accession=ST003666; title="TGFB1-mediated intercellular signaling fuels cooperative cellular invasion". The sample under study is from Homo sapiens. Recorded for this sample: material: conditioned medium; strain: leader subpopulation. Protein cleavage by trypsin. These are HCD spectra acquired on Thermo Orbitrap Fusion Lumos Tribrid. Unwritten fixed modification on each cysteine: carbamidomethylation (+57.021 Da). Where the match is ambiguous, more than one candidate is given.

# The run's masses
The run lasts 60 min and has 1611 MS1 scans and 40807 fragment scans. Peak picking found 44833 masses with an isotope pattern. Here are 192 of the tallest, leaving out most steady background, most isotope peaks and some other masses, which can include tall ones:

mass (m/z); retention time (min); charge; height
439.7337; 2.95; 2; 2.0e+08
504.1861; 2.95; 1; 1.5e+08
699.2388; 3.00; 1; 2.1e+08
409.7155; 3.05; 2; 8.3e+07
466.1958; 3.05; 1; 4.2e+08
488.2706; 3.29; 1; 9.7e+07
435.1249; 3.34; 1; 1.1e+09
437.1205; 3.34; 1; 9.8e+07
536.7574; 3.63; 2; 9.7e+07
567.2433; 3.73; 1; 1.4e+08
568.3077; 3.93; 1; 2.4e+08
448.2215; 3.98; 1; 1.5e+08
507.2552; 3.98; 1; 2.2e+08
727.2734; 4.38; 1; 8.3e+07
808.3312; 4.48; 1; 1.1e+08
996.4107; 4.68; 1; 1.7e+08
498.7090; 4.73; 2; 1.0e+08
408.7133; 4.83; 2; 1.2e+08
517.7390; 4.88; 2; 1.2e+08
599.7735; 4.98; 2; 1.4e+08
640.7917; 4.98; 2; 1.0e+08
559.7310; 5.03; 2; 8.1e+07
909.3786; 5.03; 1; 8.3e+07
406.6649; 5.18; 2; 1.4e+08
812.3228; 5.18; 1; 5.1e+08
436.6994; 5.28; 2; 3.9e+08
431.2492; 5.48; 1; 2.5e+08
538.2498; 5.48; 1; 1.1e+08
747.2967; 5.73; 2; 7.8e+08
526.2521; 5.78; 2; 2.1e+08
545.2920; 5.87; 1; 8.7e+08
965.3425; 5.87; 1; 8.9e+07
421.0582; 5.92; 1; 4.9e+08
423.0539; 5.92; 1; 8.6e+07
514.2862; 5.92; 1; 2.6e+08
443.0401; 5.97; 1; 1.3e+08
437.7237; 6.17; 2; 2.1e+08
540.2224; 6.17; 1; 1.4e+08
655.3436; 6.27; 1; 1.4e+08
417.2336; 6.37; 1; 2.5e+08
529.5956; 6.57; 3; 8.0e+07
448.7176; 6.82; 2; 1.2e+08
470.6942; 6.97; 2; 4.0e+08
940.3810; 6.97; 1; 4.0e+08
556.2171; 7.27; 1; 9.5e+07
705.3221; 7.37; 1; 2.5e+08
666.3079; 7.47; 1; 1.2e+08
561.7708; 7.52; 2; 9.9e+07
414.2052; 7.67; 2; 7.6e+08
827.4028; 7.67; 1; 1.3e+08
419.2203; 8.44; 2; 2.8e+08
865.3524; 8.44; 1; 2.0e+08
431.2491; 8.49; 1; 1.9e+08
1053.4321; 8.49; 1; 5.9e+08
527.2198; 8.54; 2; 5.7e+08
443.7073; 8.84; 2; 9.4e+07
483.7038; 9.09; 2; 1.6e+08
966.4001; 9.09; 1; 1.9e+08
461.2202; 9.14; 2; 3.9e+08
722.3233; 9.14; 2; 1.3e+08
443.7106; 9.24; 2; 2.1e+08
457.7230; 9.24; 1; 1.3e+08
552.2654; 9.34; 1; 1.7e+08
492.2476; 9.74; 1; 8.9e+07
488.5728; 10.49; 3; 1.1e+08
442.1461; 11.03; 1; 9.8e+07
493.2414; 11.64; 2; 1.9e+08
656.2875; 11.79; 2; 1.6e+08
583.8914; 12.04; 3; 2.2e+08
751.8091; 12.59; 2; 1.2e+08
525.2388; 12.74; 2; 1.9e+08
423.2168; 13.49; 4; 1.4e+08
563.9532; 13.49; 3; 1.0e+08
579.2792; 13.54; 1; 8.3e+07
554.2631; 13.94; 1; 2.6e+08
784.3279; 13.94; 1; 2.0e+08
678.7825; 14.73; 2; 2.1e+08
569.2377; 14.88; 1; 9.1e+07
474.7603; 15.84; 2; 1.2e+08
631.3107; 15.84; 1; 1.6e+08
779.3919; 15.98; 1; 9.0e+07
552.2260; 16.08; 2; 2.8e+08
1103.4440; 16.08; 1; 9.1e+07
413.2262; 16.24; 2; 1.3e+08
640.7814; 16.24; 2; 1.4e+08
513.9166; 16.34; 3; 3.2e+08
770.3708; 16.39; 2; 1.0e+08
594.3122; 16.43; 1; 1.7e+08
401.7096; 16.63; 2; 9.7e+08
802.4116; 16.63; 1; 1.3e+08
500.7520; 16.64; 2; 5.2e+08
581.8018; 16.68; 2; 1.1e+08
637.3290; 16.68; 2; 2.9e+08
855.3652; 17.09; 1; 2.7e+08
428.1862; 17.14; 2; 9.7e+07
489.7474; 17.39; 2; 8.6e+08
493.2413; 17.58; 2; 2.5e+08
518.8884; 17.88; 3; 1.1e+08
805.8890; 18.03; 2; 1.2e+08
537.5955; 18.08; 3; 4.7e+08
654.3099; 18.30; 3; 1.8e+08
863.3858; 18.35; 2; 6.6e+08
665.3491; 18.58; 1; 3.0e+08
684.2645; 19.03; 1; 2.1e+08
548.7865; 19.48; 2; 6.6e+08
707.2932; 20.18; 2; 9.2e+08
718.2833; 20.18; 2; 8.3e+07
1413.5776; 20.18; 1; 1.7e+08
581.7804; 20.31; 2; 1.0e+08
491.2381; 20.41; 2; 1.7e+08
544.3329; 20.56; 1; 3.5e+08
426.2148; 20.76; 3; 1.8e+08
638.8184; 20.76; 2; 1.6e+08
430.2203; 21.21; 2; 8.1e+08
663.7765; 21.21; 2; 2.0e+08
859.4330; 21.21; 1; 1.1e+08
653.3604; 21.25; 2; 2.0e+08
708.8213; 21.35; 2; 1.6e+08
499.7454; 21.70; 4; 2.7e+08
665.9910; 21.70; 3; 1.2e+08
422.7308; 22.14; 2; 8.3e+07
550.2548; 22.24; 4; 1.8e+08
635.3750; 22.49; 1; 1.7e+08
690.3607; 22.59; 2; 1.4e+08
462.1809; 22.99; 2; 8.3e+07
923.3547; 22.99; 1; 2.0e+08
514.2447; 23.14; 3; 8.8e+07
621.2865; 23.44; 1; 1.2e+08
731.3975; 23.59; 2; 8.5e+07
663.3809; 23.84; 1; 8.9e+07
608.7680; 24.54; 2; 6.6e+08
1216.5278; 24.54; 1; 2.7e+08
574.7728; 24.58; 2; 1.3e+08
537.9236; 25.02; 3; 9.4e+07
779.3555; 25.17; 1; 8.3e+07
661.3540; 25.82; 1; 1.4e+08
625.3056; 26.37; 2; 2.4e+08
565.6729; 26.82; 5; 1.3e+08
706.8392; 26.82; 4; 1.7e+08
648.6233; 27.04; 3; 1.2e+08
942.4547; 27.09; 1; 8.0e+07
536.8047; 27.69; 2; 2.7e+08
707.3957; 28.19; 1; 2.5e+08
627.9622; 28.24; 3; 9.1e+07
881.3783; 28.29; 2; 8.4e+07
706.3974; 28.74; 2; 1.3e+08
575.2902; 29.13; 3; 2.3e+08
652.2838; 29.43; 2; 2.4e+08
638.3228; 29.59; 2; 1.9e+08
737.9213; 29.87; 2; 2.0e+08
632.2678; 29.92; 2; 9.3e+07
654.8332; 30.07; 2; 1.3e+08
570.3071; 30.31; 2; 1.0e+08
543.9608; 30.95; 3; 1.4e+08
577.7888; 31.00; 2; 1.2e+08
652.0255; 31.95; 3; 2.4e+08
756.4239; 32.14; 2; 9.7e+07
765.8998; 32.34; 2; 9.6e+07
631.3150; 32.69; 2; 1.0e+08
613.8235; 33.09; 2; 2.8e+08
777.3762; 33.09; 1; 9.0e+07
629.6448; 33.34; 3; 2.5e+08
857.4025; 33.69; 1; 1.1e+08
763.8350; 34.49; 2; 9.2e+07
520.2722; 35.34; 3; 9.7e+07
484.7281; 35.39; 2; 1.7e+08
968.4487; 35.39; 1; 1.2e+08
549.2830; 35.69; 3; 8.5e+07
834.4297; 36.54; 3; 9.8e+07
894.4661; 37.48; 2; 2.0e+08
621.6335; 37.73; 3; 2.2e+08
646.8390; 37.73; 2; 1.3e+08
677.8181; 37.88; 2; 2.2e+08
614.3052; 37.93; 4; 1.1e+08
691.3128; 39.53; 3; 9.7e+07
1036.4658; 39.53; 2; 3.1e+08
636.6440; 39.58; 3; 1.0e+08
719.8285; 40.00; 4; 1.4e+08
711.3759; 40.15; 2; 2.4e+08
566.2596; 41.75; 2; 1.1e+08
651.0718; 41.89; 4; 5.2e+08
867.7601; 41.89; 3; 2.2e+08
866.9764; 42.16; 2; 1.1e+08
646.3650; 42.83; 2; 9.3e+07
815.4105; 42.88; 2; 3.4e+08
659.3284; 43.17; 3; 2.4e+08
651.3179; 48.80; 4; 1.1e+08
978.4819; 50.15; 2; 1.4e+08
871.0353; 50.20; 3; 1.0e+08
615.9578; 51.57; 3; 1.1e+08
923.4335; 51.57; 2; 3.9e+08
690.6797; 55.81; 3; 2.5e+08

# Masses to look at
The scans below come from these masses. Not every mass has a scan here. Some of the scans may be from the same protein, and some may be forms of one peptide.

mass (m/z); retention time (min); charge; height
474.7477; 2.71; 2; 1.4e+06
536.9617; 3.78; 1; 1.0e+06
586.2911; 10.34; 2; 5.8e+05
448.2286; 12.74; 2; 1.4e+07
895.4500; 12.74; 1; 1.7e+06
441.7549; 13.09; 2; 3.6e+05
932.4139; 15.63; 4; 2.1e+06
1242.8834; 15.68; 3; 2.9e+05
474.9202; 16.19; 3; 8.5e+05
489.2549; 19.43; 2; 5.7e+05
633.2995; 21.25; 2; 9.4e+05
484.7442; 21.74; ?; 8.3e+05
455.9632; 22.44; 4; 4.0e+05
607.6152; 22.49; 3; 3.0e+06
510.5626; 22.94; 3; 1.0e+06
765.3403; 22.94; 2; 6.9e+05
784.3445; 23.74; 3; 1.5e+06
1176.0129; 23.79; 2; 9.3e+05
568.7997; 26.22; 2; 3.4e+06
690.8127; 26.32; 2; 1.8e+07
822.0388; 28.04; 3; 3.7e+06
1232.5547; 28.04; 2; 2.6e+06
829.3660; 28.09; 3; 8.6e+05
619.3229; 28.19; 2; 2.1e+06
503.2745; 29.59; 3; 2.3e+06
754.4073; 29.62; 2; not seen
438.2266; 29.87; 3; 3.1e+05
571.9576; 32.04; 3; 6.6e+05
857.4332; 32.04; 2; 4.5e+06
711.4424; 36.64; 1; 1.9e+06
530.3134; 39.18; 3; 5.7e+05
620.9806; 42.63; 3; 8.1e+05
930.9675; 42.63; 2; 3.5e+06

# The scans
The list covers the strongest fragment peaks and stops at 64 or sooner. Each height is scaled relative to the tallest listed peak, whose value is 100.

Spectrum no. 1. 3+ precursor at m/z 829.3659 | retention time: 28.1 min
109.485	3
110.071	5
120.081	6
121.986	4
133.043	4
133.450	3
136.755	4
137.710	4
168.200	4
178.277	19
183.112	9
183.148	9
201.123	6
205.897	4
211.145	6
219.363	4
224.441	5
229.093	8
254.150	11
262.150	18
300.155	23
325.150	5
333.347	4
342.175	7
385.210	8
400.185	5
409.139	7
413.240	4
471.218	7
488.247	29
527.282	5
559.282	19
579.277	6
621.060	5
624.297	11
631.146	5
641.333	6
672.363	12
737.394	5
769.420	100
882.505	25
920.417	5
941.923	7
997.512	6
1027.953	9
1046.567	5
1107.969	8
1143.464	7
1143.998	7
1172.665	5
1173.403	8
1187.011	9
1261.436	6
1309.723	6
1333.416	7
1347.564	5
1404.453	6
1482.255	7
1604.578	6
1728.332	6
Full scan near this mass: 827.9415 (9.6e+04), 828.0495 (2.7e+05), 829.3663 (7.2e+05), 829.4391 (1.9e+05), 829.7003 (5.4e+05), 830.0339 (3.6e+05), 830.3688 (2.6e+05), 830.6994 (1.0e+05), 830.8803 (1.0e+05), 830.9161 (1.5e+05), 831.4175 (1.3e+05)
Fragment assignments:
  262.150 y2 +SR
  488.247 y4 +PE
  559.282 y5 +A
  672.363 y6 +L
  769.420 y7 +P
  385.210 y7++
  882.505 y8 +L
  997.512 y9 +D
  920.417 y17++
  1027.953 y20++ +GSA
  1107.969 y21++ +C
  1187.011 y23++ +SA
  201.123 b2 +LS
  1604.578 b16
  471.218 y4-NH3
  183.112 b2-H2O
  254.150 b3-H2O
  183.148 int LP-CO
  211.145 int LP
  133.043 C(cam) immonium
Peptide call: LSACGSACQGTEGSTDLPLAPESR + a sodium ion in place of a proton (+21.982 Da) (site open) - highly likely
Protein: Angiopoietin-related protein 4 (ANGPTL4, Q9BY76)

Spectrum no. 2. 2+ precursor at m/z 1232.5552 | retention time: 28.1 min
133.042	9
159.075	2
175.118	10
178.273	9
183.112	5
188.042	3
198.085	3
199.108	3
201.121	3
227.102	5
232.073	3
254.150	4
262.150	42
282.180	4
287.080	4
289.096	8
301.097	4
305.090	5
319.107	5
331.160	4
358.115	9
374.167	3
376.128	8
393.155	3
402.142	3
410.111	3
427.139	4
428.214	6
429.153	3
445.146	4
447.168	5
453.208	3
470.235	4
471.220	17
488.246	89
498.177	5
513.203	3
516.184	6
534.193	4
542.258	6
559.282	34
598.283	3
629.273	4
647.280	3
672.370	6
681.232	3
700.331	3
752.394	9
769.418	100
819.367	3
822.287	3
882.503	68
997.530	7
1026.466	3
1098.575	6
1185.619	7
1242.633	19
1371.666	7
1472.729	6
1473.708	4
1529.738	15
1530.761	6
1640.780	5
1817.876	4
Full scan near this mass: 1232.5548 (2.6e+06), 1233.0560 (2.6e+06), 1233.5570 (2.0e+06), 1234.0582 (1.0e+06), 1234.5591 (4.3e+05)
Against scan 1, this peptide measures about 21.98 Da lighter. Shared peaks include scan 1's b2, y2, y4, y5, y6, y7, y8 and y9.
Fragment assignments:
  175.118 y1 +R
  262.150 y2 +S
  488.246 y4 +PE
  559.282 y5 +A
  672.370 y6 +L
  769.418 y7 +P
  882.503 y8 +L
  997.530 y9 +D
  1098.575 y10 +T
  1185.619 y11 +S
  1242.633 y12 +G
  1371.666 y13 +E
  1472.729 y14 +T
  1529.738 y15 +G
  201.121 b2 +LS
  647.280 b7
  374.167 y3-NH3
  470.235 y4-H2O
  471.220 y4-NH3
  542.258 y5-NH3
  752.394 y7-NH3
  1640.780 y16-NH3
  183.112 b2-H2O
  254.150 b3-H2O
  629.273 b7-H2O
  159.075 int SA
  199.108 int PE-CO
  227.102 int PE
  232.073 int AC
  282.180 int PLA
  287.080 int CGS-H2O
  289.096 int CQ
  301.097 int SAC-H2O
  305.090 int CGS
  319.107 int SAC
  376.128 int SACG
  447.168 int SACQ
  133.042 C(cam) immonium
Peptide call: LSACGSACQGTEGSTDLPLAPESR - almost certain
Protein: Angiopoietin-related protein 4 (ANGPTL4, Q9BY76)

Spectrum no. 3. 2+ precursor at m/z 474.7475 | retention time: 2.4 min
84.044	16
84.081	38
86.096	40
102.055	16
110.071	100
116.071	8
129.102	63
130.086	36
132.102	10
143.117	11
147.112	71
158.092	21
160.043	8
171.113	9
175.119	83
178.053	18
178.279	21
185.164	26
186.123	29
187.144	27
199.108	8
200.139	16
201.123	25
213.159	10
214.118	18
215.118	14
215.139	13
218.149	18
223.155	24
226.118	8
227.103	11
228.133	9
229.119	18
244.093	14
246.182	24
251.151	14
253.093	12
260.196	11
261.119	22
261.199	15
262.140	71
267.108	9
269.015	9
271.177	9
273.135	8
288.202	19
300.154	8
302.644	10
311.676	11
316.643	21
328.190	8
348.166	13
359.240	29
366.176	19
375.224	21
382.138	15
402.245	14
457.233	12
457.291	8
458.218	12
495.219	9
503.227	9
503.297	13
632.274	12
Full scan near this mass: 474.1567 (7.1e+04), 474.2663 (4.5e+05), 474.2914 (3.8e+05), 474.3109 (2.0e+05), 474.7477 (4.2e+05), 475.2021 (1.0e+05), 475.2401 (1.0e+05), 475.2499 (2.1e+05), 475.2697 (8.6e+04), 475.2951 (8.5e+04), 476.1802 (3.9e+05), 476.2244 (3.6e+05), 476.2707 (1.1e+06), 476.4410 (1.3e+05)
Fragment assignments:
  147.112 y1 +K
  218.149 y2 +A
  251.151 b2 +HL
  366.176 b3 +D
  632.274 b5 +HE
  316.643 b5++
  129.102 y1-H2O
  130.086 y1-NH3
  200.139 y2-H2O
  201.123 y2-NH3
  215.118 y4-NH3++
  348.166 b3-H2O
  223.155 a2
  300.154 int EVA
  382.138 int DHE
  495.219 int LDHE
  84.044 E-H2O immonium
  84.081 K-NH3 immonium
  86.096 L/I immonium
  102.055 E immonium
  110.071 H immonium
Peptide call: HLDHEVAK - almost certain
Protein: Angiopoietin-related protein 4 (ANGPTL4, Q9BY76)

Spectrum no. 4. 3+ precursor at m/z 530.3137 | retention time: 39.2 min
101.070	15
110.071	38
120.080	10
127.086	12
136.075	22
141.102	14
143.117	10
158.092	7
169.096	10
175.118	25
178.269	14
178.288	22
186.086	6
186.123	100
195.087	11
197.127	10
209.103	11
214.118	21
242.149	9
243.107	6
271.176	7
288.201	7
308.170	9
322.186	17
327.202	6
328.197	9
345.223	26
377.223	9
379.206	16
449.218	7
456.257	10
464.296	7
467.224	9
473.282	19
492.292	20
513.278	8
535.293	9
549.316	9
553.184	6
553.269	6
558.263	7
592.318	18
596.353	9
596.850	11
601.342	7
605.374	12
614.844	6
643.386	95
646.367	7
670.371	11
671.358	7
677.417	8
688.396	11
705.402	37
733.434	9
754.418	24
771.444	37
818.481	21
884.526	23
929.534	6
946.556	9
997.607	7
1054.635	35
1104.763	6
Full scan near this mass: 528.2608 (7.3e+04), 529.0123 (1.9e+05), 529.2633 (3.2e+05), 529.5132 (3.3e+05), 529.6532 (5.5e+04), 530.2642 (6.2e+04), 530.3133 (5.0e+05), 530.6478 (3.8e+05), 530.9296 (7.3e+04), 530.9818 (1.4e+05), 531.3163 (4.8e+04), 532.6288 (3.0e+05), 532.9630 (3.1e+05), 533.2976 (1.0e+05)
Fragment assignments:
  175.118 y1 +R
  288.201 y2 +L
  345.223 y3 +G
  473.282 y4 +Q
  643.386 y6 +LG
  771.444 y7 +Q
  884.526 y8 +L
  997.607 y9 +L
  1054.635 y10 +G
  596.353 y11++ +H
  214.118 b2 +NV
  327.202 b3 +L
  535.293 b5 +AH
  592.318 b6 +G
  705.402 b7 +L
  818.481 b8 +L
  946.556 b9 +Q
  158.092 y1-NH3
  271.176 y2-NH3
  328.197 y3-NH3
  456.257 y4-NH3
  513.278 y5-NH3
  754.418 y7-NH3
  186.123 a2
  186.086 int GQ
  195.087 int HG
  209.103 int AH
  242.149 int LQ
  243.107 int GQG
  308.170 int HGL
  322.186 int LAH
  379.206 int LAHG
  101.070 Q immonium
  110.071 H immonium
  596.850 y11++ isotope
Peptide call: NVLAHGLLQLGQGLR - almost certain
Protein: Angiopoietin-related protein 4 (ANGPTL4, Q9BY76)

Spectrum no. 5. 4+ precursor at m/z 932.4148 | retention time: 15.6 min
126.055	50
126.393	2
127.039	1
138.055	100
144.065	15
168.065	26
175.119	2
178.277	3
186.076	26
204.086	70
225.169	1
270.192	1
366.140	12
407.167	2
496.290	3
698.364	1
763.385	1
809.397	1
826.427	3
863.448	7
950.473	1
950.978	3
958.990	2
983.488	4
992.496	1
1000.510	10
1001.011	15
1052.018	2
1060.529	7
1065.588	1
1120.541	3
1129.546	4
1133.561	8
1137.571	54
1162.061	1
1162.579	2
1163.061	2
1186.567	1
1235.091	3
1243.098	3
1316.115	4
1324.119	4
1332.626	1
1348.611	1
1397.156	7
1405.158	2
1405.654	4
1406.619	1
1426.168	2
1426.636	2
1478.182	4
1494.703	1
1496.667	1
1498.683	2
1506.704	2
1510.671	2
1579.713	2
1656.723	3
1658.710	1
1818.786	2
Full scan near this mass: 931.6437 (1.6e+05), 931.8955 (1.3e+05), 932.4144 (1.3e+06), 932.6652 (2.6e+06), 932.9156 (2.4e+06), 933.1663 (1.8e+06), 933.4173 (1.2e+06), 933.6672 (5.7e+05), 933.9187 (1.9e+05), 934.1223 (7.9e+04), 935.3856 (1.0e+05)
Fragment assignments:
  175.119 y1 +R
  270.192 b2 +RL
  496.290 b4 +PE
  698.364 b6 +MA
  826.427 b7 +Q
  1137.571 b10 +PVD
  763.385 y7-NH3
  809.397 b7-NH3
  1120.541 b10-NH3
  138.055 ox HexNAc fragment
  144.065 ox HexNAc fragment
  168.065 ox HexNAc-2H2O
  186.076 ox HexNAc-H2O
  204.086 ox HexNAc
  366.140 ox HexHexNAc
  958.990 Y0++
  1060.529 Y1++
  1133.561 Y1+Fuc++
  1162.061 Y2++
  1235.091 Y2+Fuc++
  1243.098 Y3++
  1324.119 Y4++
  1405.158 Y5++
  1405.654 Y5++ isotope
Peptide call: RLPEMAQPVDPAHN[+1809.6661]VSR - highly likely
Protein: Angiopoietin-related protein 4 (ANGPTL4, Q9BY76)

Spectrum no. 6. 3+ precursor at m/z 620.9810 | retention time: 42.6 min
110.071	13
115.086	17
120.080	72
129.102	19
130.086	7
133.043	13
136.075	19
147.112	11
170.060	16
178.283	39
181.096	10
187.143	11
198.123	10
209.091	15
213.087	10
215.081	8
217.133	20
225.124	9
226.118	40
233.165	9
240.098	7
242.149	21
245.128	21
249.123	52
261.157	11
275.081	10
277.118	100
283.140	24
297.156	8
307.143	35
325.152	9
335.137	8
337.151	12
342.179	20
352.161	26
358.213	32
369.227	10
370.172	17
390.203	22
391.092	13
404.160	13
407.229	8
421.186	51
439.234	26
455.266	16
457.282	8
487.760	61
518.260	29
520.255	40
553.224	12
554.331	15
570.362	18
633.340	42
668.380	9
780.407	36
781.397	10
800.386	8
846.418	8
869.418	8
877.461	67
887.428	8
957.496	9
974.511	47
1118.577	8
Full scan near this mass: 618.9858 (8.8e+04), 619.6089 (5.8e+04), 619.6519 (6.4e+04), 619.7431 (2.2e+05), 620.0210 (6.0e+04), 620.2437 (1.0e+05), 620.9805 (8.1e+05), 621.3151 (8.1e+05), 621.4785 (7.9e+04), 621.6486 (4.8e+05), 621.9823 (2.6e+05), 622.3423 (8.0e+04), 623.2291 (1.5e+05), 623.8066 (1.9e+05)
Fragment assignments:
  147.112 y1 +K
  307.143 y2 +C
  421.186 y3 +N
  520.255 y4 +V
  633.340 y5 +L
  780.407 y6 +F
  877.461 y7 +P
  439.234 y7++
  974.511 y8 +P
  487.760 y8++
  1118.577 y10 +GS
  277.118 b2 +FE
  390.203 b3 +I
  518.260 b4 +Q
  800.386 b7 +PQG
  887.428 b8 +S
  129.102 y1-H2O
  130.086 y1-NH3
  404.160 y3-NH3
  957.496 y8-NH3
  869.418 b8-H2O
  249.123 a2
  198.123 int QP-CO
  217.133 int PF-CO
  226.118 int QP
  233.165 int FL-CO
  242.149 int IQ
  245.128 int PF
  261.157 int FL
  275.081 int NC
  283.140 int PQG
  342.179 int PPF
  358.213 int PFL
  370.172 int PQGS
  455.266 int PPFL
  457.282 int PFLV
  554.331 int PPFLV
  668.380 int PPFLVN
  120.080 F immonium
  133.043 C(cam) immonium
Peptide call: FEIQPQGSPPFLVNCK - almost certain
Protein: Angiopoietin-related protein 4 (ANGPTL4, Q9BY76)

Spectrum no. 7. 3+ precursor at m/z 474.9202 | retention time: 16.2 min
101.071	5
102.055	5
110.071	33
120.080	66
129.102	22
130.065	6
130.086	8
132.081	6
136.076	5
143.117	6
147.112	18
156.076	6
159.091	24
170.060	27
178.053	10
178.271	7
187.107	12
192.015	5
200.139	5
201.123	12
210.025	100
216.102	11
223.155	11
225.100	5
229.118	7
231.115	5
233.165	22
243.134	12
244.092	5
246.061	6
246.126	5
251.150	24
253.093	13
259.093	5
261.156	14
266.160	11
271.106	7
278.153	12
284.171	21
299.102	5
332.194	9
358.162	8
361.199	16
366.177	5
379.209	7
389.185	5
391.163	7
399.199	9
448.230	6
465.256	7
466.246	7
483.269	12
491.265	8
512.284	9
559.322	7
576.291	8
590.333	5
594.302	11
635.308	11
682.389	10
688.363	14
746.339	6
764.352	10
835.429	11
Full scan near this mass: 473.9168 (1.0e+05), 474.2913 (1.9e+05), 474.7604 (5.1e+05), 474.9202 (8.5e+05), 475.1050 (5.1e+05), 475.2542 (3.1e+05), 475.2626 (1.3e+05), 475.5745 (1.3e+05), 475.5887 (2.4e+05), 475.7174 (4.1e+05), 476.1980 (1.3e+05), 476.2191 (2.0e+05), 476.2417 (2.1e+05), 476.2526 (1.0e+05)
Fragment assignments:
  147.112 y1 +K
  284.171 y2 +H
  399.199 y3 +D
  512.284 y4 +L
  682.389 y6 +GL
  251.150 b2 +HL
  379.209 b3 +Q
  466.246 b4 +S
  594.302 b5 +Q
  129.102 y1-H2O
  130.086 y1-NH3
  266.160 y2-H2O
  361.199 b3-H2O
  448.230 b4-H2O
  576.291 b5-H2O
  223.155 a2
  366.177 int LDH
  101.071 Q immonium
  110.071 H immonium
  120.080 F immonium
Peptide call: HLQSQFGLLDHK - almost certain
Protein: Angiopoietin-related protein 4 (ANGPTL4, Q9BY76)

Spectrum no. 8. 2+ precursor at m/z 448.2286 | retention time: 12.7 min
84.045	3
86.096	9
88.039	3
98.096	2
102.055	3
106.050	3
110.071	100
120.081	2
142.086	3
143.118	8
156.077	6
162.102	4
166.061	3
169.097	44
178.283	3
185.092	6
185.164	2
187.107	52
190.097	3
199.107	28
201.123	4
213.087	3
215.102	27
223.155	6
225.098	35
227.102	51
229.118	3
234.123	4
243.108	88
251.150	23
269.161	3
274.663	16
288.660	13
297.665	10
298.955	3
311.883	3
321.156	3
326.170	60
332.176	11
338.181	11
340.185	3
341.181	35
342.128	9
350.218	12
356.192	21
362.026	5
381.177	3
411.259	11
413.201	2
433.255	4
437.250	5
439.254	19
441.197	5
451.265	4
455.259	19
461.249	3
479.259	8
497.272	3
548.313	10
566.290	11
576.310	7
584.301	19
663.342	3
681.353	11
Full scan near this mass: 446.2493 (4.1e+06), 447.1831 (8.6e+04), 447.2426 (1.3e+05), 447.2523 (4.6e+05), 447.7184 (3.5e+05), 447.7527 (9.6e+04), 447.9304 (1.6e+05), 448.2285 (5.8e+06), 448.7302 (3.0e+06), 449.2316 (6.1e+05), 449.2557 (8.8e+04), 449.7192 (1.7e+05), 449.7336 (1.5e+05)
Fragment assignments:
  106.050 y1 +S
  243.108 y2 +H
  356.192 y3 +L
  455.259 y4 +V
  584.301 y5 +E
  681.353 y6 +P
  341.181 y6++
  215.102 b2 +VD
  441.197 b4 +PE
  88.039 y1-H2O
  225.098 y2-H2O
  338.181 y3-H2O
  437.250 y4-H2O
  566.290 y5-H2O
  663.342 y6-H2O
  332.176 y6-H2O++
  187.107 a2
  413.201 a4
  185.092 int DP-CO
  199.107 int PE-CO
  201.123 int EV-CO
  213.087 int DP
  223.155 int LH-CO
  227.102 int PE
  229.118 int EV
  251.150 int LH
  326.170 int PEV
  342.128 int DPE
  350.218 int VLH
  439.254 int PEVL
  479.259 int EVLH
  576.310 int PEVLH
  84.045 E-H2O immonium
  86.096 L/I immonium
  102.055 E immonium
  110.071 H immonium
Peptide call: VDPEVLHS - almost certain
Protein: Angiopoietin-related protein 4 (ANGPTL4, Q9BY76)

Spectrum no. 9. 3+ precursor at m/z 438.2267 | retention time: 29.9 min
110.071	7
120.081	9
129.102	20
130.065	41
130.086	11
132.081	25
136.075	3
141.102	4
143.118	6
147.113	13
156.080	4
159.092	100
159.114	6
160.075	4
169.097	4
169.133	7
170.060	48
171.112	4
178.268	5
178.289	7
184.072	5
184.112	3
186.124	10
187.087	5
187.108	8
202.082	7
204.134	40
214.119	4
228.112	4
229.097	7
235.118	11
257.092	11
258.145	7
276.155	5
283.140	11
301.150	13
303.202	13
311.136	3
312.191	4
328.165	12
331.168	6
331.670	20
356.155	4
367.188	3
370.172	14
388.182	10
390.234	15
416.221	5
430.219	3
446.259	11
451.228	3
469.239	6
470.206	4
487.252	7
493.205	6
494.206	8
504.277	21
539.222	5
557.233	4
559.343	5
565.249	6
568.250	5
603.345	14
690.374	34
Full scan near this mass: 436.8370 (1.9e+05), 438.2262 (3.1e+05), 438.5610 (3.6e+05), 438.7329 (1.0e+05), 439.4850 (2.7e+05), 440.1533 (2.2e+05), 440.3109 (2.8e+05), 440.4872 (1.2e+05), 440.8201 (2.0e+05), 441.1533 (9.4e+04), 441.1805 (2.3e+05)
Fragment assignments:
  147.113 y1 +K
  276.155 y2 +E
  446.259 y4 +GL
  559.343 y5 +L
  235.118 b2 +PH
  568.250 b5 +GEF
  129.102 y1-H2O
  130.086 y1-NH3
  258.145 y2-H2O
  110.071 H immonium
  120.081 F immonium
  159.092 W immonium
Peptide call: PHGEFWLGLEK - highly likely
Protein: Angiopoietin-related protein 4 (ANGPTL4, Q9BY76)

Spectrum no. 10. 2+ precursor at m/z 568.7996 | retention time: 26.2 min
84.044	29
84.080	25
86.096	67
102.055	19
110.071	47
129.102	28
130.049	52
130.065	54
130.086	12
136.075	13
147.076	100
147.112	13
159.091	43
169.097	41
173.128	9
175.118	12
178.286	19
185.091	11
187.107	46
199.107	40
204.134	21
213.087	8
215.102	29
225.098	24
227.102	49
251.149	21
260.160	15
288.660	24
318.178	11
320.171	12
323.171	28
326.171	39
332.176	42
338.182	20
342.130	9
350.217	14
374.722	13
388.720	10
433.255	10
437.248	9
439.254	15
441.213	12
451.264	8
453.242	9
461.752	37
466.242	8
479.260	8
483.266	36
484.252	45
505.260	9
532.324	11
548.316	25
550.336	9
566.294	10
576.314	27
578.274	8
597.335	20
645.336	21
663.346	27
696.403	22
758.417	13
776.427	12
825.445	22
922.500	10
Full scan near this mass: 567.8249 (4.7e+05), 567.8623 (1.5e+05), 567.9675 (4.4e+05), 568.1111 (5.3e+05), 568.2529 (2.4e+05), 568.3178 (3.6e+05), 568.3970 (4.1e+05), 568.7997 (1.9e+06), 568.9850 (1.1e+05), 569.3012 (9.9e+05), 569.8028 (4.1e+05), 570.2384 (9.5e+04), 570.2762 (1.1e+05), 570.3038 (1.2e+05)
Relative to scan 8, this peptide measures about 241.14 Da heavier. Recurring here: that scan's b2. Shifted by that mass: that scan's y2 to 484.252 (y4 here), y3 to 597.335 (y5 here), y4 to 696.403 (y6 here), y5 to 825.445 (y7 here), y6 to 922.500 (y8 here).
Fragment assignments:
  147.076 y1 +Q
  260.160 y2 +L
  484.252 y4 +HS
  597.335 y5 +L
  696.403 y6 +V
  825.445 y7 +E
  922.500 y8 +P
  461.752 y8++
  215.102 b2 +VD
  130.049 y1-NH3
  466.242 y4-H2O
  453.242 y8-NH3++
  187.107 a2
  320.171 int LHS-H2O
  326.171 int PEV
  338.182 int LHS
  342.130 int DPE
  350.217 int VLH
  437.248 int VLHS
  439.254 int PEVL
  451.264 int LHSL
  479.260 int EVLH
  576.314 int PEVLH
  663.346 int PEVLHS
  84.044 E-H2O immonium
  86.096 L/I immonium
  102.055 E immonium
  110.071 H immonium
Peptide call: VDPEVLHSLQ - almost certain
Protein: Angiopoietin-related protein 4 (ANGPTL4, Q9BY76)

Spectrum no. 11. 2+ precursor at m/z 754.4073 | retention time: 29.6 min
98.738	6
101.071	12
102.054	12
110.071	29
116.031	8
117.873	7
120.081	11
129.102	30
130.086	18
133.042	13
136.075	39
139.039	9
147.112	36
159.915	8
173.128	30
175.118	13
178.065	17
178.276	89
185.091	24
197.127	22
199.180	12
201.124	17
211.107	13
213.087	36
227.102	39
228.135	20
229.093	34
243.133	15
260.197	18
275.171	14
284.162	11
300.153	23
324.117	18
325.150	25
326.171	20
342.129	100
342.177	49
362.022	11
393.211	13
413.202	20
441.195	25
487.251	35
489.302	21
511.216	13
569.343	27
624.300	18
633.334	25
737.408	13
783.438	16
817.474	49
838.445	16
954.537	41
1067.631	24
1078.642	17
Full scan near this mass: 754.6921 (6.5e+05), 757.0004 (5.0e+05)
Fragment assignments:
  147.112 y1 +K
  260.197 y2 +L
  489.302 y4 +TQ
  817.474 y7 +SLQ
  954.537 y8 +H
  213.087 b2 +DP
  342.129 b3 +E
  441.195 b4 +V
  129.102 y1-H2O
  130.086 y1-NH3
  324.117 b3-H2O
  185.091 a2
  413.202 a4
  326.171 int PEV
  101.071 Q immonium
  102.054 E immonium
  110.071 H immonium
Peptide call: DPEVLHSLQTQLK - almost certain
Protein: Angiopoietin-related protein 4 (ANGPTL4, Q9BY76)

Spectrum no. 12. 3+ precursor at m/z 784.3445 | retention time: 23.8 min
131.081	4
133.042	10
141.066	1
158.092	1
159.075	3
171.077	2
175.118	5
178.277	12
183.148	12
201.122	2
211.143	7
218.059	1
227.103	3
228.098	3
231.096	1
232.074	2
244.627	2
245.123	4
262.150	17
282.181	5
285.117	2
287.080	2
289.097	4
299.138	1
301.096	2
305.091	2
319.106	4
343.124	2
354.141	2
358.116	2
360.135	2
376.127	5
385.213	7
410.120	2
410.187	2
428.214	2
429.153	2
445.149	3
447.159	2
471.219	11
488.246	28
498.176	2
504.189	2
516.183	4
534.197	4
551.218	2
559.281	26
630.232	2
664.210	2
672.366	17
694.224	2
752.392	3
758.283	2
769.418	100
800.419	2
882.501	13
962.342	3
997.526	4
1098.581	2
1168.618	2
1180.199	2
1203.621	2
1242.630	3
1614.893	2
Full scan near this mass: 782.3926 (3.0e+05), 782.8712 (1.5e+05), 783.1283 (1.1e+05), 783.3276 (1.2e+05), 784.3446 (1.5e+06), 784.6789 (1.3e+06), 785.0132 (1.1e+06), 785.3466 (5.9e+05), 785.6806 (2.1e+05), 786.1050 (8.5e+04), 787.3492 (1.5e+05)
Relative to scan 2, this peptide measures about 113.08 Da lighter. Shared peaks include that scan's y4, y5, y6, y7, y8, y9, y10 and y12. Shifted by that mass: scan 2's b7 to 534.197 (b6 here).
Fragment assignments:
  175.118 y1 +R
  262.150 y2 +S
  488.246 y4 +PE
  244.627 y4++
  559.281 y5 +A
  672.366 y6 +L
  769.418 y7 +P
  385.213 y7++
  882.501 y8 +L
  997.526 y9 +D
  1098.581 y10 +T
  1242.630 y12 +GS
  159.075 b2 +SA
  319.106 b3 +C
  376.127 b4 +G
  534.197 b6 +SA
  694.224 b7 +C
  158.092 y1-NH3
  245.123 y2-NH3
  471.219 y4-NH3
  752.392 y7-NH3
  141.066 b2-H2O
  301.096 b3-H2O
  358.116 b4-H2O
  445.149 b5-H2O
  516.183 b6-H2O
  962.342 b10-H2O
  131.081 a2
  183.148 int LP-CO
  211.143 int LP
  218.059 int CG
  227.103 int PE
  231.096 int TE
  232.074 int AC
  282.181 int PLA
  287.080 int CGS-H2O
  289.097 int CQ
  305.091 int CGS
  360.135 int ACQ
  133.042 C(cam) immonium
Peptide call: SACGSACQGTEGSTDLPLAPESR - almost certain
Protein: Angiopoietin-related protein 4 (ANGPTL4, Q9BY76)

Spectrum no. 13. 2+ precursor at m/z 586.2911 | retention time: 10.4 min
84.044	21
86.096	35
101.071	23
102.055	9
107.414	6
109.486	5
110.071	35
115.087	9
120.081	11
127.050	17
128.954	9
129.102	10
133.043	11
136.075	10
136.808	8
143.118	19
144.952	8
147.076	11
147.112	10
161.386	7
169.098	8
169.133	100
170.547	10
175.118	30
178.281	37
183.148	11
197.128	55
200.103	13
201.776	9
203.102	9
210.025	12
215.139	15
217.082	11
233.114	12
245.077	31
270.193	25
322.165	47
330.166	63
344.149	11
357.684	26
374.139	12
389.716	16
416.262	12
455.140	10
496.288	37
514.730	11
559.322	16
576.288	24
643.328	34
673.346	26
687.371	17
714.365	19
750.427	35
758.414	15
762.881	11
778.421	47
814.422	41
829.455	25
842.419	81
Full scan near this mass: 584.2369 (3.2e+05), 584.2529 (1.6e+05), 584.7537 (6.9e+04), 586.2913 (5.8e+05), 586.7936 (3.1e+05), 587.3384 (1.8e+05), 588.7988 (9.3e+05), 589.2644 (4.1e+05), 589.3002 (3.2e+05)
Fragment assignments:
  233.114 y2 +VD
  330.166 y3 +P
  270.193 b2 +RL
  496.288 b4 +PE
  643.328 b5 +M[+15.9949]
  322.165 b5++
  714.365 b6 +A
  357.684 b6++
  842.419 b7 +Q
  778.421 b7-CH4SO
  814.422 a7
  374.139 int PEM[+15.9949]
  84.044 E-H2O immonium
  86.096 L/I immonium
  101.071 Q immonium
  102.055 E immonium
Peptide call: RLPEM[+15.9949]AQPVD - almost certain
Protein: Angiopoietin-related protein 4 (ANGPTL4, Q9BY76)

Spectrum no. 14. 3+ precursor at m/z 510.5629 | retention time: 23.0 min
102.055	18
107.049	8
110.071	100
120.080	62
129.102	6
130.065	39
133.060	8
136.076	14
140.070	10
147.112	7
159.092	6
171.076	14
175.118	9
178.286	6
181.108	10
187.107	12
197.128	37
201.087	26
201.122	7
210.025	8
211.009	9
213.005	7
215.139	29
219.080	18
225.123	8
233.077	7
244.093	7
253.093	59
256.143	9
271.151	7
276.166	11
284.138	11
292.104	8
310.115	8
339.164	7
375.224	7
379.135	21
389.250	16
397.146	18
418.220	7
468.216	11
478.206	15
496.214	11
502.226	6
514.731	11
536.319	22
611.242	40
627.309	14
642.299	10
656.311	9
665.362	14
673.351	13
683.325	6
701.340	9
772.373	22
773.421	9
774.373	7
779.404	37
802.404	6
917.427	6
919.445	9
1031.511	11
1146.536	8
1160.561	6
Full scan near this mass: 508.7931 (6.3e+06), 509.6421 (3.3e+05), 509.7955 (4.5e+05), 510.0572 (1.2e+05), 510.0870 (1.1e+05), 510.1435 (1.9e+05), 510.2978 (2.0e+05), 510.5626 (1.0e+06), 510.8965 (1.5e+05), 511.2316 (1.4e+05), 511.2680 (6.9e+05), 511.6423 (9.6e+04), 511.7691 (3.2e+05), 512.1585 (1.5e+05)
Fragment assignments:
  502.226 y4
  772.373 y6 +NR
  919.445 y7 +F
  253.093 b2 +HD
  310.115 b3 +G
  397.146 b4 +S
  496.214 b5 +V
  611.242 b6 +D
  514.731 b9++ +FNR
  201.087 y2-H2O
  292.104 b3-H2O
  379.135 b4-H2O
  478.206 b5-H2O
  468.216 a5
  187.107 int SV
  256.143 int PW-CO
  271.151 int NR
  284.138 int PW
  418.220 int FNR
  102.055 E immonium
  110.071 H immonium
  120.080 F immonium
  159.092 W immonium
Peptide call: HDGSVDFNRPWEA - almost certain
Protein: Angiopoietin-related protein 4 (ANGPTL4, Q9BY76)

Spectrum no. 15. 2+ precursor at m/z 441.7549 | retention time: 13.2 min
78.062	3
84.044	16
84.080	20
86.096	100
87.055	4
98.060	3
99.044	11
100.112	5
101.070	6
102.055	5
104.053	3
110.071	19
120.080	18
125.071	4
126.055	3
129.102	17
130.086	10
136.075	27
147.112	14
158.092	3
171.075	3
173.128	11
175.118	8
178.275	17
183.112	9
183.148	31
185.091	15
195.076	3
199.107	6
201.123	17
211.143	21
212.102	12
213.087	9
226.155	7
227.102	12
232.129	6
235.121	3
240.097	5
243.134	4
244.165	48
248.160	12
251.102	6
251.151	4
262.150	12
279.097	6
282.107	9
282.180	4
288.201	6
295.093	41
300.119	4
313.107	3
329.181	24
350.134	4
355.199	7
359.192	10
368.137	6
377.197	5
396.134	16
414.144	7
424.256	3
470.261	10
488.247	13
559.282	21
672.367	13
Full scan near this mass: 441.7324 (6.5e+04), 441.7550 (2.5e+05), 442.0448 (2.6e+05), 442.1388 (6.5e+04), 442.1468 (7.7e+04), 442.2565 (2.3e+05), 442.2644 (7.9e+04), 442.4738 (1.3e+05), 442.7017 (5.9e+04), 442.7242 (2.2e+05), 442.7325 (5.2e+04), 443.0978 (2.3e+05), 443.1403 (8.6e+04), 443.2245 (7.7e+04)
Relative to scan 12, this peptide measures about 1468.52 Da lighter. Shared peaks include that scan's y1, y2, y4, y5 and y6.
Fragment assignments:
  175.118 y1 +R
  262.150 y2 +S
  488.247 y4 +PE
  559.282 y5 +A
  672.367 y6 +L
  211.143 b2 +LP
  158.092 y1-NH3
  183.148 a2
  282.180 int PLA
  84.044 E-H2O immonium
  86.096 L/I immonium
  102.055 E immonium
Peptide call: LPLAPESR - more likely than not
Protein: Angiopoietin-related protein 4 (ANGPTL4, Q9BY76), if the peptide is right

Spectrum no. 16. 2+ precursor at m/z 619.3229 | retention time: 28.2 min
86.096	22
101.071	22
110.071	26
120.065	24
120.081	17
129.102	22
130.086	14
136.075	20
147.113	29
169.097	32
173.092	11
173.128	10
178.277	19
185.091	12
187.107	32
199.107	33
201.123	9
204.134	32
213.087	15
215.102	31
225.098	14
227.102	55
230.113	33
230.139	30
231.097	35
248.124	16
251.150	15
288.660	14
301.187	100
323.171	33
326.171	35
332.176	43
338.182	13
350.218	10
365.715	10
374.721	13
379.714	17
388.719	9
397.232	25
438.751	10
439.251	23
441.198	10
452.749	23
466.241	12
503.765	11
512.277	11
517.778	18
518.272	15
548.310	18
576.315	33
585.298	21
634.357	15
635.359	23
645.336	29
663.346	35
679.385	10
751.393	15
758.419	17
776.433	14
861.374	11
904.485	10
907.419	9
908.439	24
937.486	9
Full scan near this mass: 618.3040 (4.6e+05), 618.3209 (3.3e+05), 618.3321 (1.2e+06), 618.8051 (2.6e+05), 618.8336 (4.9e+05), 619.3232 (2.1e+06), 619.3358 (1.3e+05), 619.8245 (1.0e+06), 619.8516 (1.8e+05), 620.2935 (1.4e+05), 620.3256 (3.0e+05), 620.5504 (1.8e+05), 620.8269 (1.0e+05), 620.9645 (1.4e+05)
Compared with scan 10, the neutral mass is about 101.05 Da heavier. Shared peaks include scan 10's b2. Shifted by that mass, divided by the ion's charge: that scan's y1 to 248.124 (y2 here), y4 to 585.298 (y5 here), y8++ to 512.277 (y9++ here).
Fragment assignments:
  120.065 y1 +T
  248.124 y2 +Q
  585.298 y5 +HSL
  512.277 y9++
  215.102 b2 +VD
  441.198 b4 +PE
  230.113 y2-H2O
  231.097 y2-NH3
  503.765 y9-NH3++
  187.107 a2
  86.096 L/I immonium
  101.071 Q immonium
  110.071 H immonium
Peptide call: VDPEVLHSLQT - almost certain
Protein: Angiopoietin-related protein 4 (ANGPTL4, Q9BY76)

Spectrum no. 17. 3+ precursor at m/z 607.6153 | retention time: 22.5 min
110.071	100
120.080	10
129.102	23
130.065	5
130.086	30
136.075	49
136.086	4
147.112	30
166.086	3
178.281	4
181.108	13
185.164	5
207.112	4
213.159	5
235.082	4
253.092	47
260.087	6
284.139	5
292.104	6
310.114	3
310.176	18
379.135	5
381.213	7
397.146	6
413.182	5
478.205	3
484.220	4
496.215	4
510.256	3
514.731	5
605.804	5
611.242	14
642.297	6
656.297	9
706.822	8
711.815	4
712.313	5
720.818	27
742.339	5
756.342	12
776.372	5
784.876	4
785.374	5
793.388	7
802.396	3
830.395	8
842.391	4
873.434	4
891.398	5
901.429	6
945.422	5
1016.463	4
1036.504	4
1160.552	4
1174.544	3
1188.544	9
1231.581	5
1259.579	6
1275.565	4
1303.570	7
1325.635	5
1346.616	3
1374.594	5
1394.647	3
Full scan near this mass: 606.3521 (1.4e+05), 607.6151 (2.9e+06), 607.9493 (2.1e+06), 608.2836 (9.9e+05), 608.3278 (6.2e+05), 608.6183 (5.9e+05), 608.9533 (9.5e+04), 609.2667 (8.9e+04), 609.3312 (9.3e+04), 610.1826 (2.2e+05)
Relative to scan 14, this peptide measures about 291.16 Da heavier. Shared peaks include that scan's b2, b3, b4, b5, b6 and b9++. Moved by the same mass: that scan's y4 to 793.388 (y6 here).
Fragment assignments:
  147.112 y1 +K
  310.176 y2 +Y
  381.213 y3 +A
  510.256 y4 +E
  793.388 y6 +PW
  605.804 y9++ +FNR
  1325.635 y10 +D
  784.876 y13++ +GSV
  842.391 y14++ +D
  253.092 b2 +HD
  310.114 b3 +G
  397.146 b4 +S
  496.215 b5 +V
  611.242 b6 +D
  514.731 b9++ +FNR
  656.297 b11++ +PW
  720.818 b12++ +E
  756.342 b13++ +A
  129.102 y1-H2O
  130.086 y1-NH3
  235.082 b2-H2O
  292.104 b3-H2O
  379.135 b4-H2O
  478.205 b5-H2O
  711.815 b12-H2O++
  260.087 int DGS
  284.139 int PW
  413.182 int PWE
  484.220 int PWEA
  110.071 H immonium
  120.080 F immonium
  136.075 Y immonium
  712.313 b12-H2O++ isotope
  785.374 y13++ isotope
Peptide call: HDGSVDFNRPWEAYK - almost certain
Protein: Angiopoietin-related protein 4 (ANGPTL4, Q9BY76)

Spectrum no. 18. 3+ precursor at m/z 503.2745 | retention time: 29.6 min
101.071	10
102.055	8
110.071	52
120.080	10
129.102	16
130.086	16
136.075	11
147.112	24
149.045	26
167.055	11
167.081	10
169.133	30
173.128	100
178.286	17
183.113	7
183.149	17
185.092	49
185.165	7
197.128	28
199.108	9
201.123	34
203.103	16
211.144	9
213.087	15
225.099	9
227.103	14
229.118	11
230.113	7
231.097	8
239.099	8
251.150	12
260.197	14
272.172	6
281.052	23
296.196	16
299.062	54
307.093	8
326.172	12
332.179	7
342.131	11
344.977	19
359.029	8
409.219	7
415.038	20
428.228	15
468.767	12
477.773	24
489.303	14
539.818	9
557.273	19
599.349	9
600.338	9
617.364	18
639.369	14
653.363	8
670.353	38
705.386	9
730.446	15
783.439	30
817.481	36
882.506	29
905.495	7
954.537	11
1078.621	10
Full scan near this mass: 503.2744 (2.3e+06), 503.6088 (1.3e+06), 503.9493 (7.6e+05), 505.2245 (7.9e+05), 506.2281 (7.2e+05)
The same neutral mass as scan 11, at another charge and at about the same time. The peaks in common include scan 11's b2, b3, y1, y2, y4, y7 and y8.
Fragment assignments:
  147.112 y1 +K
  260.197 y2 +L
  489.303 y4 +TQ
  617.364 y5 +Q
  730.446 y6 +L
  817.481 y7 +S
  954.537 y8 +H
  477.773 y8++
  213.087 b2 +DP
  342.131 b3 +E
  129.102 y1-H2O
  130.086 y1-NH3
  599.349 y5-H2O
  600.338 y5-NH3
  468.767 y8-H2O++
  639.369 y11-H2O++
  185.092 a2
  326.172 int PEV
  101.071 Q immonium
  102.055 E immonium
  110.071 H immonium
Peptide call: DPEVLHSLQTQLK - almost certain
Protein: Angiopoietin-related protein 4 (ANGPTL4, Q9BY76)

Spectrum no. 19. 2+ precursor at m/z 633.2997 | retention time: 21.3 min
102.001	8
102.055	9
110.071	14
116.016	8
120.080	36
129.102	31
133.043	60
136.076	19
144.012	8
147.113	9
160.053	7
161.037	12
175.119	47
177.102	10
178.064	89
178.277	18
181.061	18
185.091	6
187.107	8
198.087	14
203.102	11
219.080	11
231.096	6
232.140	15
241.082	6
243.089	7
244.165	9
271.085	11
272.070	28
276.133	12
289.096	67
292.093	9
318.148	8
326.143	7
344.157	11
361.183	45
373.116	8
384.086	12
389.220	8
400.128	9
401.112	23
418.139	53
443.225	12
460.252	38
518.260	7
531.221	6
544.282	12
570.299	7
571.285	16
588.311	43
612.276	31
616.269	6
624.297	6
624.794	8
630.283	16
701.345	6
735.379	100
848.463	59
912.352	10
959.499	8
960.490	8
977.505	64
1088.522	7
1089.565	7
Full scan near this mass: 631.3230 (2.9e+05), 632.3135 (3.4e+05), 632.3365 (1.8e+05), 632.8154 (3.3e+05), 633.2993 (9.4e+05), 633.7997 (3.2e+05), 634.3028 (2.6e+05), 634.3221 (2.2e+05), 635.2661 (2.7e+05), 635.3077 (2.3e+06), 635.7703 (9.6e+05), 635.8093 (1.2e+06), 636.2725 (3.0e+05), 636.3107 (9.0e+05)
Fragment assignments:
  175.119 y1 +R
  361.183 y3 +GE
  460.252 y4 +V
  588.311 y5 +Q
  735.379 y6 +F
  848.463 y7 +L
  977.505 y8 +E
  289.096 b2 +CQ
  418.139 b3 +E
  531.221 b4 +L
  344.157 y3-NH3
  443.225 y4-NH3
  570.299 y5-H2O
  571.285 y5-NH3
  959.499 y8-H2O
  544.282 y9-H2O++
  271.085 b2-H2O
  272.070 b2-NH3
  400.128 b3-H2O
  401.112 b3-NH3
  133.043 a1
  624.297 p-H2O++
  276.133 int FQ
  389.220 int LFQ
  518.260 int QELF
  102.055 E immonium
  120.080 F immonium
  624.794 p-H2O++ isotope
Peptide call: CQELFQVGER - almost certain
Protein: Angiopoietin-related protein 4 (ANGPTL4, Q9BY76)

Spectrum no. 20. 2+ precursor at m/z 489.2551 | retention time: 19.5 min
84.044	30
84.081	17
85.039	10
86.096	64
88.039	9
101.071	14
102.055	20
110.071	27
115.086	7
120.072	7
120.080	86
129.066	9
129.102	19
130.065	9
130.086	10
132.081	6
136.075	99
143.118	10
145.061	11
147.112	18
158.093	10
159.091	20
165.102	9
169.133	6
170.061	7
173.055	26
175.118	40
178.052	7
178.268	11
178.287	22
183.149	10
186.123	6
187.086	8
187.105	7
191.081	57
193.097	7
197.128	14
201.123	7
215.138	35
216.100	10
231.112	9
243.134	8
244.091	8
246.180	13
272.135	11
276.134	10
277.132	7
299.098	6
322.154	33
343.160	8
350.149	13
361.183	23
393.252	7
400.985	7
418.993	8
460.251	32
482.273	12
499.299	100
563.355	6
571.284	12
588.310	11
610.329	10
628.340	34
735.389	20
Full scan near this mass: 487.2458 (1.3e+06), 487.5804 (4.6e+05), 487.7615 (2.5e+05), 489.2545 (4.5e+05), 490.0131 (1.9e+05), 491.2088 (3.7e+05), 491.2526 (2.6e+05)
Against scan 19, the neutral mass is about 288.09 Da lighter. Recurring here: that scan's y1, y3, y4 and y5. Shifted by that mass: that scan's b4 to 243.134 (b2 here).
Fragment assignments:
  175.118 y1 +R
  361.183 y3 +GE
  460.251 y4 +V
  588.310 y5 +Q
  243.134 b2 +EL
  158.093 y1-NH3
  571.284 y5-NH3
  102.055 a1
  215.138 a2
  84.044 E-H2O immonium
  86.096 L/I immonium
  101.071 Q immonium
  120.080 F immonium
Peptide call: ELFQVGER - more likely than not
Protein: Angiopoietin-related protein 4 (ANGPTL4, Q9BY76), if the peptide is right

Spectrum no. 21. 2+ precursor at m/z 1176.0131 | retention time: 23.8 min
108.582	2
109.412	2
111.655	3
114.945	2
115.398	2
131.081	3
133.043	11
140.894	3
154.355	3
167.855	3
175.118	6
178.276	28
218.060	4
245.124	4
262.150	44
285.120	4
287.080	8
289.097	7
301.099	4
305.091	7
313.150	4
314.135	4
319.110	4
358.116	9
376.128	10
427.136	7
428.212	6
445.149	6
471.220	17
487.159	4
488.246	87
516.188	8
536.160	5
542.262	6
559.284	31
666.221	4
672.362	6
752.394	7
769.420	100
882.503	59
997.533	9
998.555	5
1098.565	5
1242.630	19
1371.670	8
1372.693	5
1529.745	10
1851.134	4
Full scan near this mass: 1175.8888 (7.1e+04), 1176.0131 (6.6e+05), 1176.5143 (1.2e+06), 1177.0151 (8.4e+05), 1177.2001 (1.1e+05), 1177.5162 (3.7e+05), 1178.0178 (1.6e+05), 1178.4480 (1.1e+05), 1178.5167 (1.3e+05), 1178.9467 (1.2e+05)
Same neutral mass as scan 12, in a different charge state and at about the same time. The peaks in common include scan 12's y4, y5, y6, y7, y8, y9, y10 and y12.
Fragment assignments:
  175.118 y1 +R
  262.150 y2 +S
  488.246 y4 +PE
  559.284 y5 +A
  672.362 y6 +L
  769.420 y7 +P
  882.503 y8 +L
  997.533 y9 +D
  1098.565 y10 +T
  1242.630 y12 +GS
  1371.670 y13 +E
  1529.745 y15 +GT
  319.110 b3 +SAC
  376.128 b4 +G
  245.124 y2-NH3
  471.220 y4-NH3
  542.262 y5-NH3
  752.394 y7-NH3
  301.099 b3-H2O
  358.116 b4-H2O
  445.149 b5-H2O
  516.188 b6-H2O
  131.081 a2
  218.060 int CG
  287.080 int CGS-H2O
  289.097 int CQ
  305.091 int CGS
  314.135 int PES
  133.043 C(cam) immonium
Peptide call: SACGSACQGTEGSTDLPLAPESR - almost certain
Protein: Angiopoietin-related protein 4 (ANGPTL4, Q9BY76)

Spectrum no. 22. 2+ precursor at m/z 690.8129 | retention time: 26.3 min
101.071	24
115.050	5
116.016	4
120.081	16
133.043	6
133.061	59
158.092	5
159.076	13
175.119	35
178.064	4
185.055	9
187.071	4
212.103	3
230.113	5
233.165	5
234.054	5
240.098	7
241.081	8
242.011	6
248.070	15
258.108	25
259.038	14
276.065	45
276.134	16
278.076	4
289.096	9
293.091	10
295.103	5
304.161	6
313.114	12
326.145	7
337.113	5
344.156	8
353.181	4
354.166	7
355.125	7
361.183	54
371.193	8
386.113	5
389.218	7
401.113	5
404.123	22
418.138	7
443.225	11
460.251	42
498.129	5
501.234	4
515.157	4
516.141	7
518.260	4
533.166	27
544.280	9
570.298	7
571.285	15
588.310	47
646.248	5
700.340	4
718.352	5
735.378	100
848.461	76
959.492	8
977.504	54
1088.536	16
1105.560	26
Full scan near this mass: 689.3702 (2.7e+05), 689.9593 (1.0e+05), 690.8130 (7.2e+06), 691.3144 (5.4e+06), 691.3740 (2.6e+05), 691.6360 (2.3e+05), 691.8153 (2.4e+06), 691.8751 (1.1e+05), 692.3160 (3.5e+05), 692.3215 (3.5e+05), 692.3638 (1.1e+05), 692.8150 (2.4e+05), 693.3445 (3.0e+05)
Relative to scan 19, the neutral mass is about 115.03 Da heavier. Shared peaks include scan 19's y1, y3, y4, y5, y6, y7 and y8. Shifted by that mass: that scan's b2 to 404.123 (b3 here), b3 to 533.166 (b4 here), b4 to 646.248 (b5 here).
Fragment assignments:
  175.119 y1 +R
  304.161 y2 +E
  361.183 y3 +G
  460.251 y4 +V
  588.310 y5 +Q
  735.378 y6 +F
  848.461 y7 +L
  977.504 y8 +E
  1105.560 y9 +Q
  276.065 b2 +DC
  404.123 b3 +Q
  533.166 b4 +E
  646.248 b5 +L
  158.092 y1-NH3
  344.156 y3-NH3
  443.225 y4-NH3
  570.298 y5-H2O
  571.285 y5-NH3
  718.352 y6-NH3
  959.492 y8-H2O
  1088.536 y9-NH3
  544.280 y9-H2O++
  386.113 b3-H2O
  515.157 b4-H2O
  516.141 b4-NH3
  248.070 a2
  159.076 int GE-CO
  187.071 int GE
  230.113 int QE-CO
  240.098 int QE-H2O
  258.108 int QE
  276.134 int FQ
  289.096 int CQ
  353.181 int QEL-H2O
  371.193 int QEL
  389.218 int LFQ
  418.138 int CQE
  518.260 int QELF
  101.071 Q immonium
  120.081 F immonium
  133.043 C(cam) immonium
Peptide call: DCQELFQVGER - almost certain
Protein: Angiopoietin-related protein 4 (ANGPTL4, Q9BY76)

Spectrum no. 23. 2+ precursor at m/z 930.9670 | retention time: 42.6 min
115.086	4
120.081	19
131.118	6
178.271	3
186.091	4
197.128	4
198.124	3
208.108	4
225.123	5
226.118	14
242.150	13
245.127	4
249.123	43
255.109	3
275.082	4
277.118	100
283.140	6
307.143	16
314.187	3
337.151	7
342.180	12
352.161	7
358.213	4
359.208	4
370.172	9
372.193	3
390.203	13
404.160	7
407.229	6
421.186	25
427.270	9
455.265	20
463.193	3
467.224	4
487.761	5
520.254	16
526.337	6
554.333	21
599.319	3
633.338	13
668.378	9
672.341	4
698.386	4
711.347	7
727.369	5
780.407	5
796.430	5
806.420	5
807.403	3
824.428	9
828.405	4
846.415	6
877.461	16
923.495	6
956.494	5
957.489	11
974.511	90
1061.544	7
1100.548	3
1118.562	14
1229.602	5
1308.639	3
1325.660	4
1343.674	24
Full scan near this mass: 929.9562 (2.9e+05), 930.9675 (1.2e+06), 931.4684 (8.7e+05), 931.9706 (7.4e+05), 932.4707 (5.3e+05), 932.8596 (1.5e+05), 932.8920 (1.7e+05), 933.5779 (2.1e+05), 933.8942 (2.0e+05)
Same neutral mass as scan 6, at another charge and at about the same time. Recurring here: scan 6's y3, y4, y5, y6, y7, y8, y8++ and y10.
Fragment assignments:
  307.143 y2 +CK
  421.186 y3 +N
  520.254 y4 +V
  633.338 y5 +L
  780.407 y6 +F
  877.461 y7 +P
  974.511 y8 +P
  487.761 y8++
  1061.544 y9 +S
  1118.562 y10 +G
  1343.674 y12 +PQ
  672.341 y12++
  277.118 b2 +FE
  390.203 b3 +I
  404.160 y3-NH3
  957.489 y8-NH3
  1100.548 y10-H2O
  1229.602 y11-NH3
  1325.660 y12-H2O
  727.369 y13-H2O++
  372.193 b3-H2O
  249.123 a2
  198.124 int QP-CO
  226.118 int QP
  242.150 int IQ
  245.127 int PF
  275.082 int NC
  283.140 int PQG
  342.180 int PPF
  358.213 int PFL
  370.172 int PQGS
  455.265 int PPFL
  467.224 int PQGSP
  554.333 int PPFLV
  668.378 int PPFLVN
  120.081 F immonium
Peptide call: FEIQPQGSPPFLVNCK - almost certain
Protein: Angiopoietin-related protein 4 (ANGPTL4, Q9BY76)

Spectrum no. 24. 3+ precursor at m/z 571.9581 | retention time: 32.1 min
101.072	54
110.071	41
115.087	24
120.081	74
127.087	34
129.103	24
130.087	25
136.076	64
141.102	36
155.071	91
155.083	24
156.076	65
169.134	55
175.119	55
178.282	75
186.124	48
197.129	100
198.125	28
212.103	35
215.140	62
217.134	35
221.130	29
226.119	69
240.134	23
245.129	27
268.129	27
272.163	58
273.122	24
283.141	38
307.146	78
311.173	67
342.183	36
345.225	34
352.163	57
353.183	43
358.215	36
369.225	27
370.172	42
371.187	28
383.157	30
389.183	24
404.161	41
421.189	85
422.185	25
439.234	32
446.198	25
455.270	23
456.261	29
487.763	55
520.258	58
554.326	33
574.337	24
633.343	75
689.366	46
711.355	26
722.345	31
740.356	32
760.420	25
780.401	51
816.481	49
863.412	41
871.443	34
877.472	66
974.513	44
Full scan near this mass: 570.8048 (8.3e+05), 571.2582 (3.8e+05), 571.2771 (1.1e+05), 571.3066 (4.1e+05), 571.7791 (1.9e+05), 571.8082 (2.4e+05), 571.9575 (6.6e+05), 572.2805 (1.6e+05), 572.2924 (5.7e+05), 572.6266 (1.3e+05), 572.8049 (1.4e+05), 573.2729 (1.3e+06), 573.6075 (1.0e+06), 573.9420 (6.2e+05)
Relative to scan 23, this peptide measures about 147.07 Da lighter. Recurring here: that scan's y2, y3, y4, y5, y6, y7, y8 and y8++.
Fragment assignments:
  307.146 y2 +CK
  421.189 y3 +N
  520.258 y4 +V
  633.343 y5 +L
  780.401 y6 +F
  877.472 y7 +P
  439.234 y7++
  974.513 y8 +P
  487.763 y8++
  371.187 b3 +EIQ
  740.356 b7
  129.103 y1-H2O
  130.087 y1-NH3
  404.161 y3-NH3
  353.183 b3-H2O
  722.345 b7-H2O
  215.140 a2
  273.122 int QGS
  283.141 int PQG
  342.183 int PPF
  358.215 int PFL
  370.172 int PQGS
  455.270 int PPFL
  101.072 Q immonium
  120.081 F immonium
Peptide call: EIQPQGSPPFLVNCK - almost certain
Protein: Angiopoietin-related protein 4 (ANGPTL4, Q9BY76)

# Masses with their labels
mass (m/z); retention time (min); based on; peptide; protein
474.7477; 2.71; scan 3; HLDHEVAK; ANGPTL4
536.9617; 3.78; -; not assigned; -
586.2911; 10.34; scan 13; RLPEM[+15.9949]AQPVD; ANGPTL4
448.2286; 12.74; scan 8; VDPEVLHS; ANGPTL4
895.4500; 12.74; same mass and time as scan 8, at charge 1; VDPEVLHS; ANGPTL4
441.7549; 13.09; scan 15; LPLAPESR (uncertain); ANGPTL4, if the peptide is right
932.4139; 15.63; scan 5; RLPEMAQPVDPAHN[+1809.6661]VSR; ANGPTL4
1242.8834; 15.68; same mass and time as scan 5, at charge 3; RLPEMAQPVDPAHN[+1809.6661]VSR; ANGPTL4
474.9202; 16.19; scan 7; HLQSQFGLLDHK; ANGPTL4
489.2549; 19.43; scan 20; ELFQVGER (uncertain); ANGPTL4, if the peptide is right
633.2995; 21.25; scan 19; CQELFQVGER; ANGPTL4
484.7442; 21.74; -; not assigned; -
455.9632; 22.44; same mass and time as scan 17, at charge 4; HDGSVDFNRPWEAYK; ANGPTL4
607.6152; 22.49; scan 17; HDGSVDFNRPWEAYK; ANGPTL4
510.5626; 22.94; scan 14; HDGSVDFNRPWEA; ANGPTL4
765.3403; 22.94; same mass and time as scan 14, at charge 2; HDGSVDFNRPWEA; ANGPTL4
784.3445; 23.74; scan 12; SACGSACQGTEGSTDLPLAPESR; ANGPTL4
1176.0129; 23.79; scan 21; SACGSACQGTEGSTDLPLAPESR; ANGPTL4
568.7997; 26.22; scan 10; VDPEVLHSLQ; ANGPTL4
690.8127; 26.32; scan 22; DCQELFQVGER; ANGPTL4
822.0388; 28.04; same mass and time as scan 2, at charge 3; LSACGSACQGTEGSTDLPLAPESR; ANGPTL4
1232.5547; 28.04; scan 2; LSACGSACQGTEGSTDLPLAPESR; ANGPTL4
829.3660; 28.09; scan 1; LSACGSACQGTEGSTDLPLAPESR, carrying a sodium ion in place of a proton (+21.982 Da) at an undetermined site; ANGPTL4
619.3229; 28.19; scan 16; VDPEVLHSLQT; ANGPTL4
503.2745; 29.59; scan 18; DPEVLHSLQTQLK; ANGPTL4
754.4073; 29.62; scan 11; DPEVLHSLQTQLK; ANGPTL4
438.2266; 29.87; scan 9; PHGEFWLGLEK; ANGPTL4
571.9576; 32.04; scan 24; EIQPQGSPPFLVNCK; ANGPTL4
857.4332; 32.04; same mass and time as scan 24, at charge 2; EIQPQGSPPFLVNCK; ANGPTL4
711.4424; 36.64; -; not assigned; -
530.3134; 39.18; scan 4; NVLAHGLLQLGQGLR; ANGPTL4
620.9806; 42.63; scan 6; FEIQPQGSPPFLVNCK; ANGPTL4
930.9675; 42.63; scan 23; FEIQPQGSPPFLVNCK; ANGPTL4

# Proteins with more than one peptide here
- Scans 1, 2, 3, 4, 5, 6, 7, 8, 9, 10, 11, 12, 13, 14, 16, 17, 18, 19, 21, 22, 23 and 24: 18 peptides of Angiopoietin-related protein 4 (ANGPTL4, Q9BY76). These scans cover residues 42-56, 73-110, 139-158, 164-180, 187-197, 202-217, 231-245 and 251-261 of its 406 residues. Scans 15 and 20 may belong here too.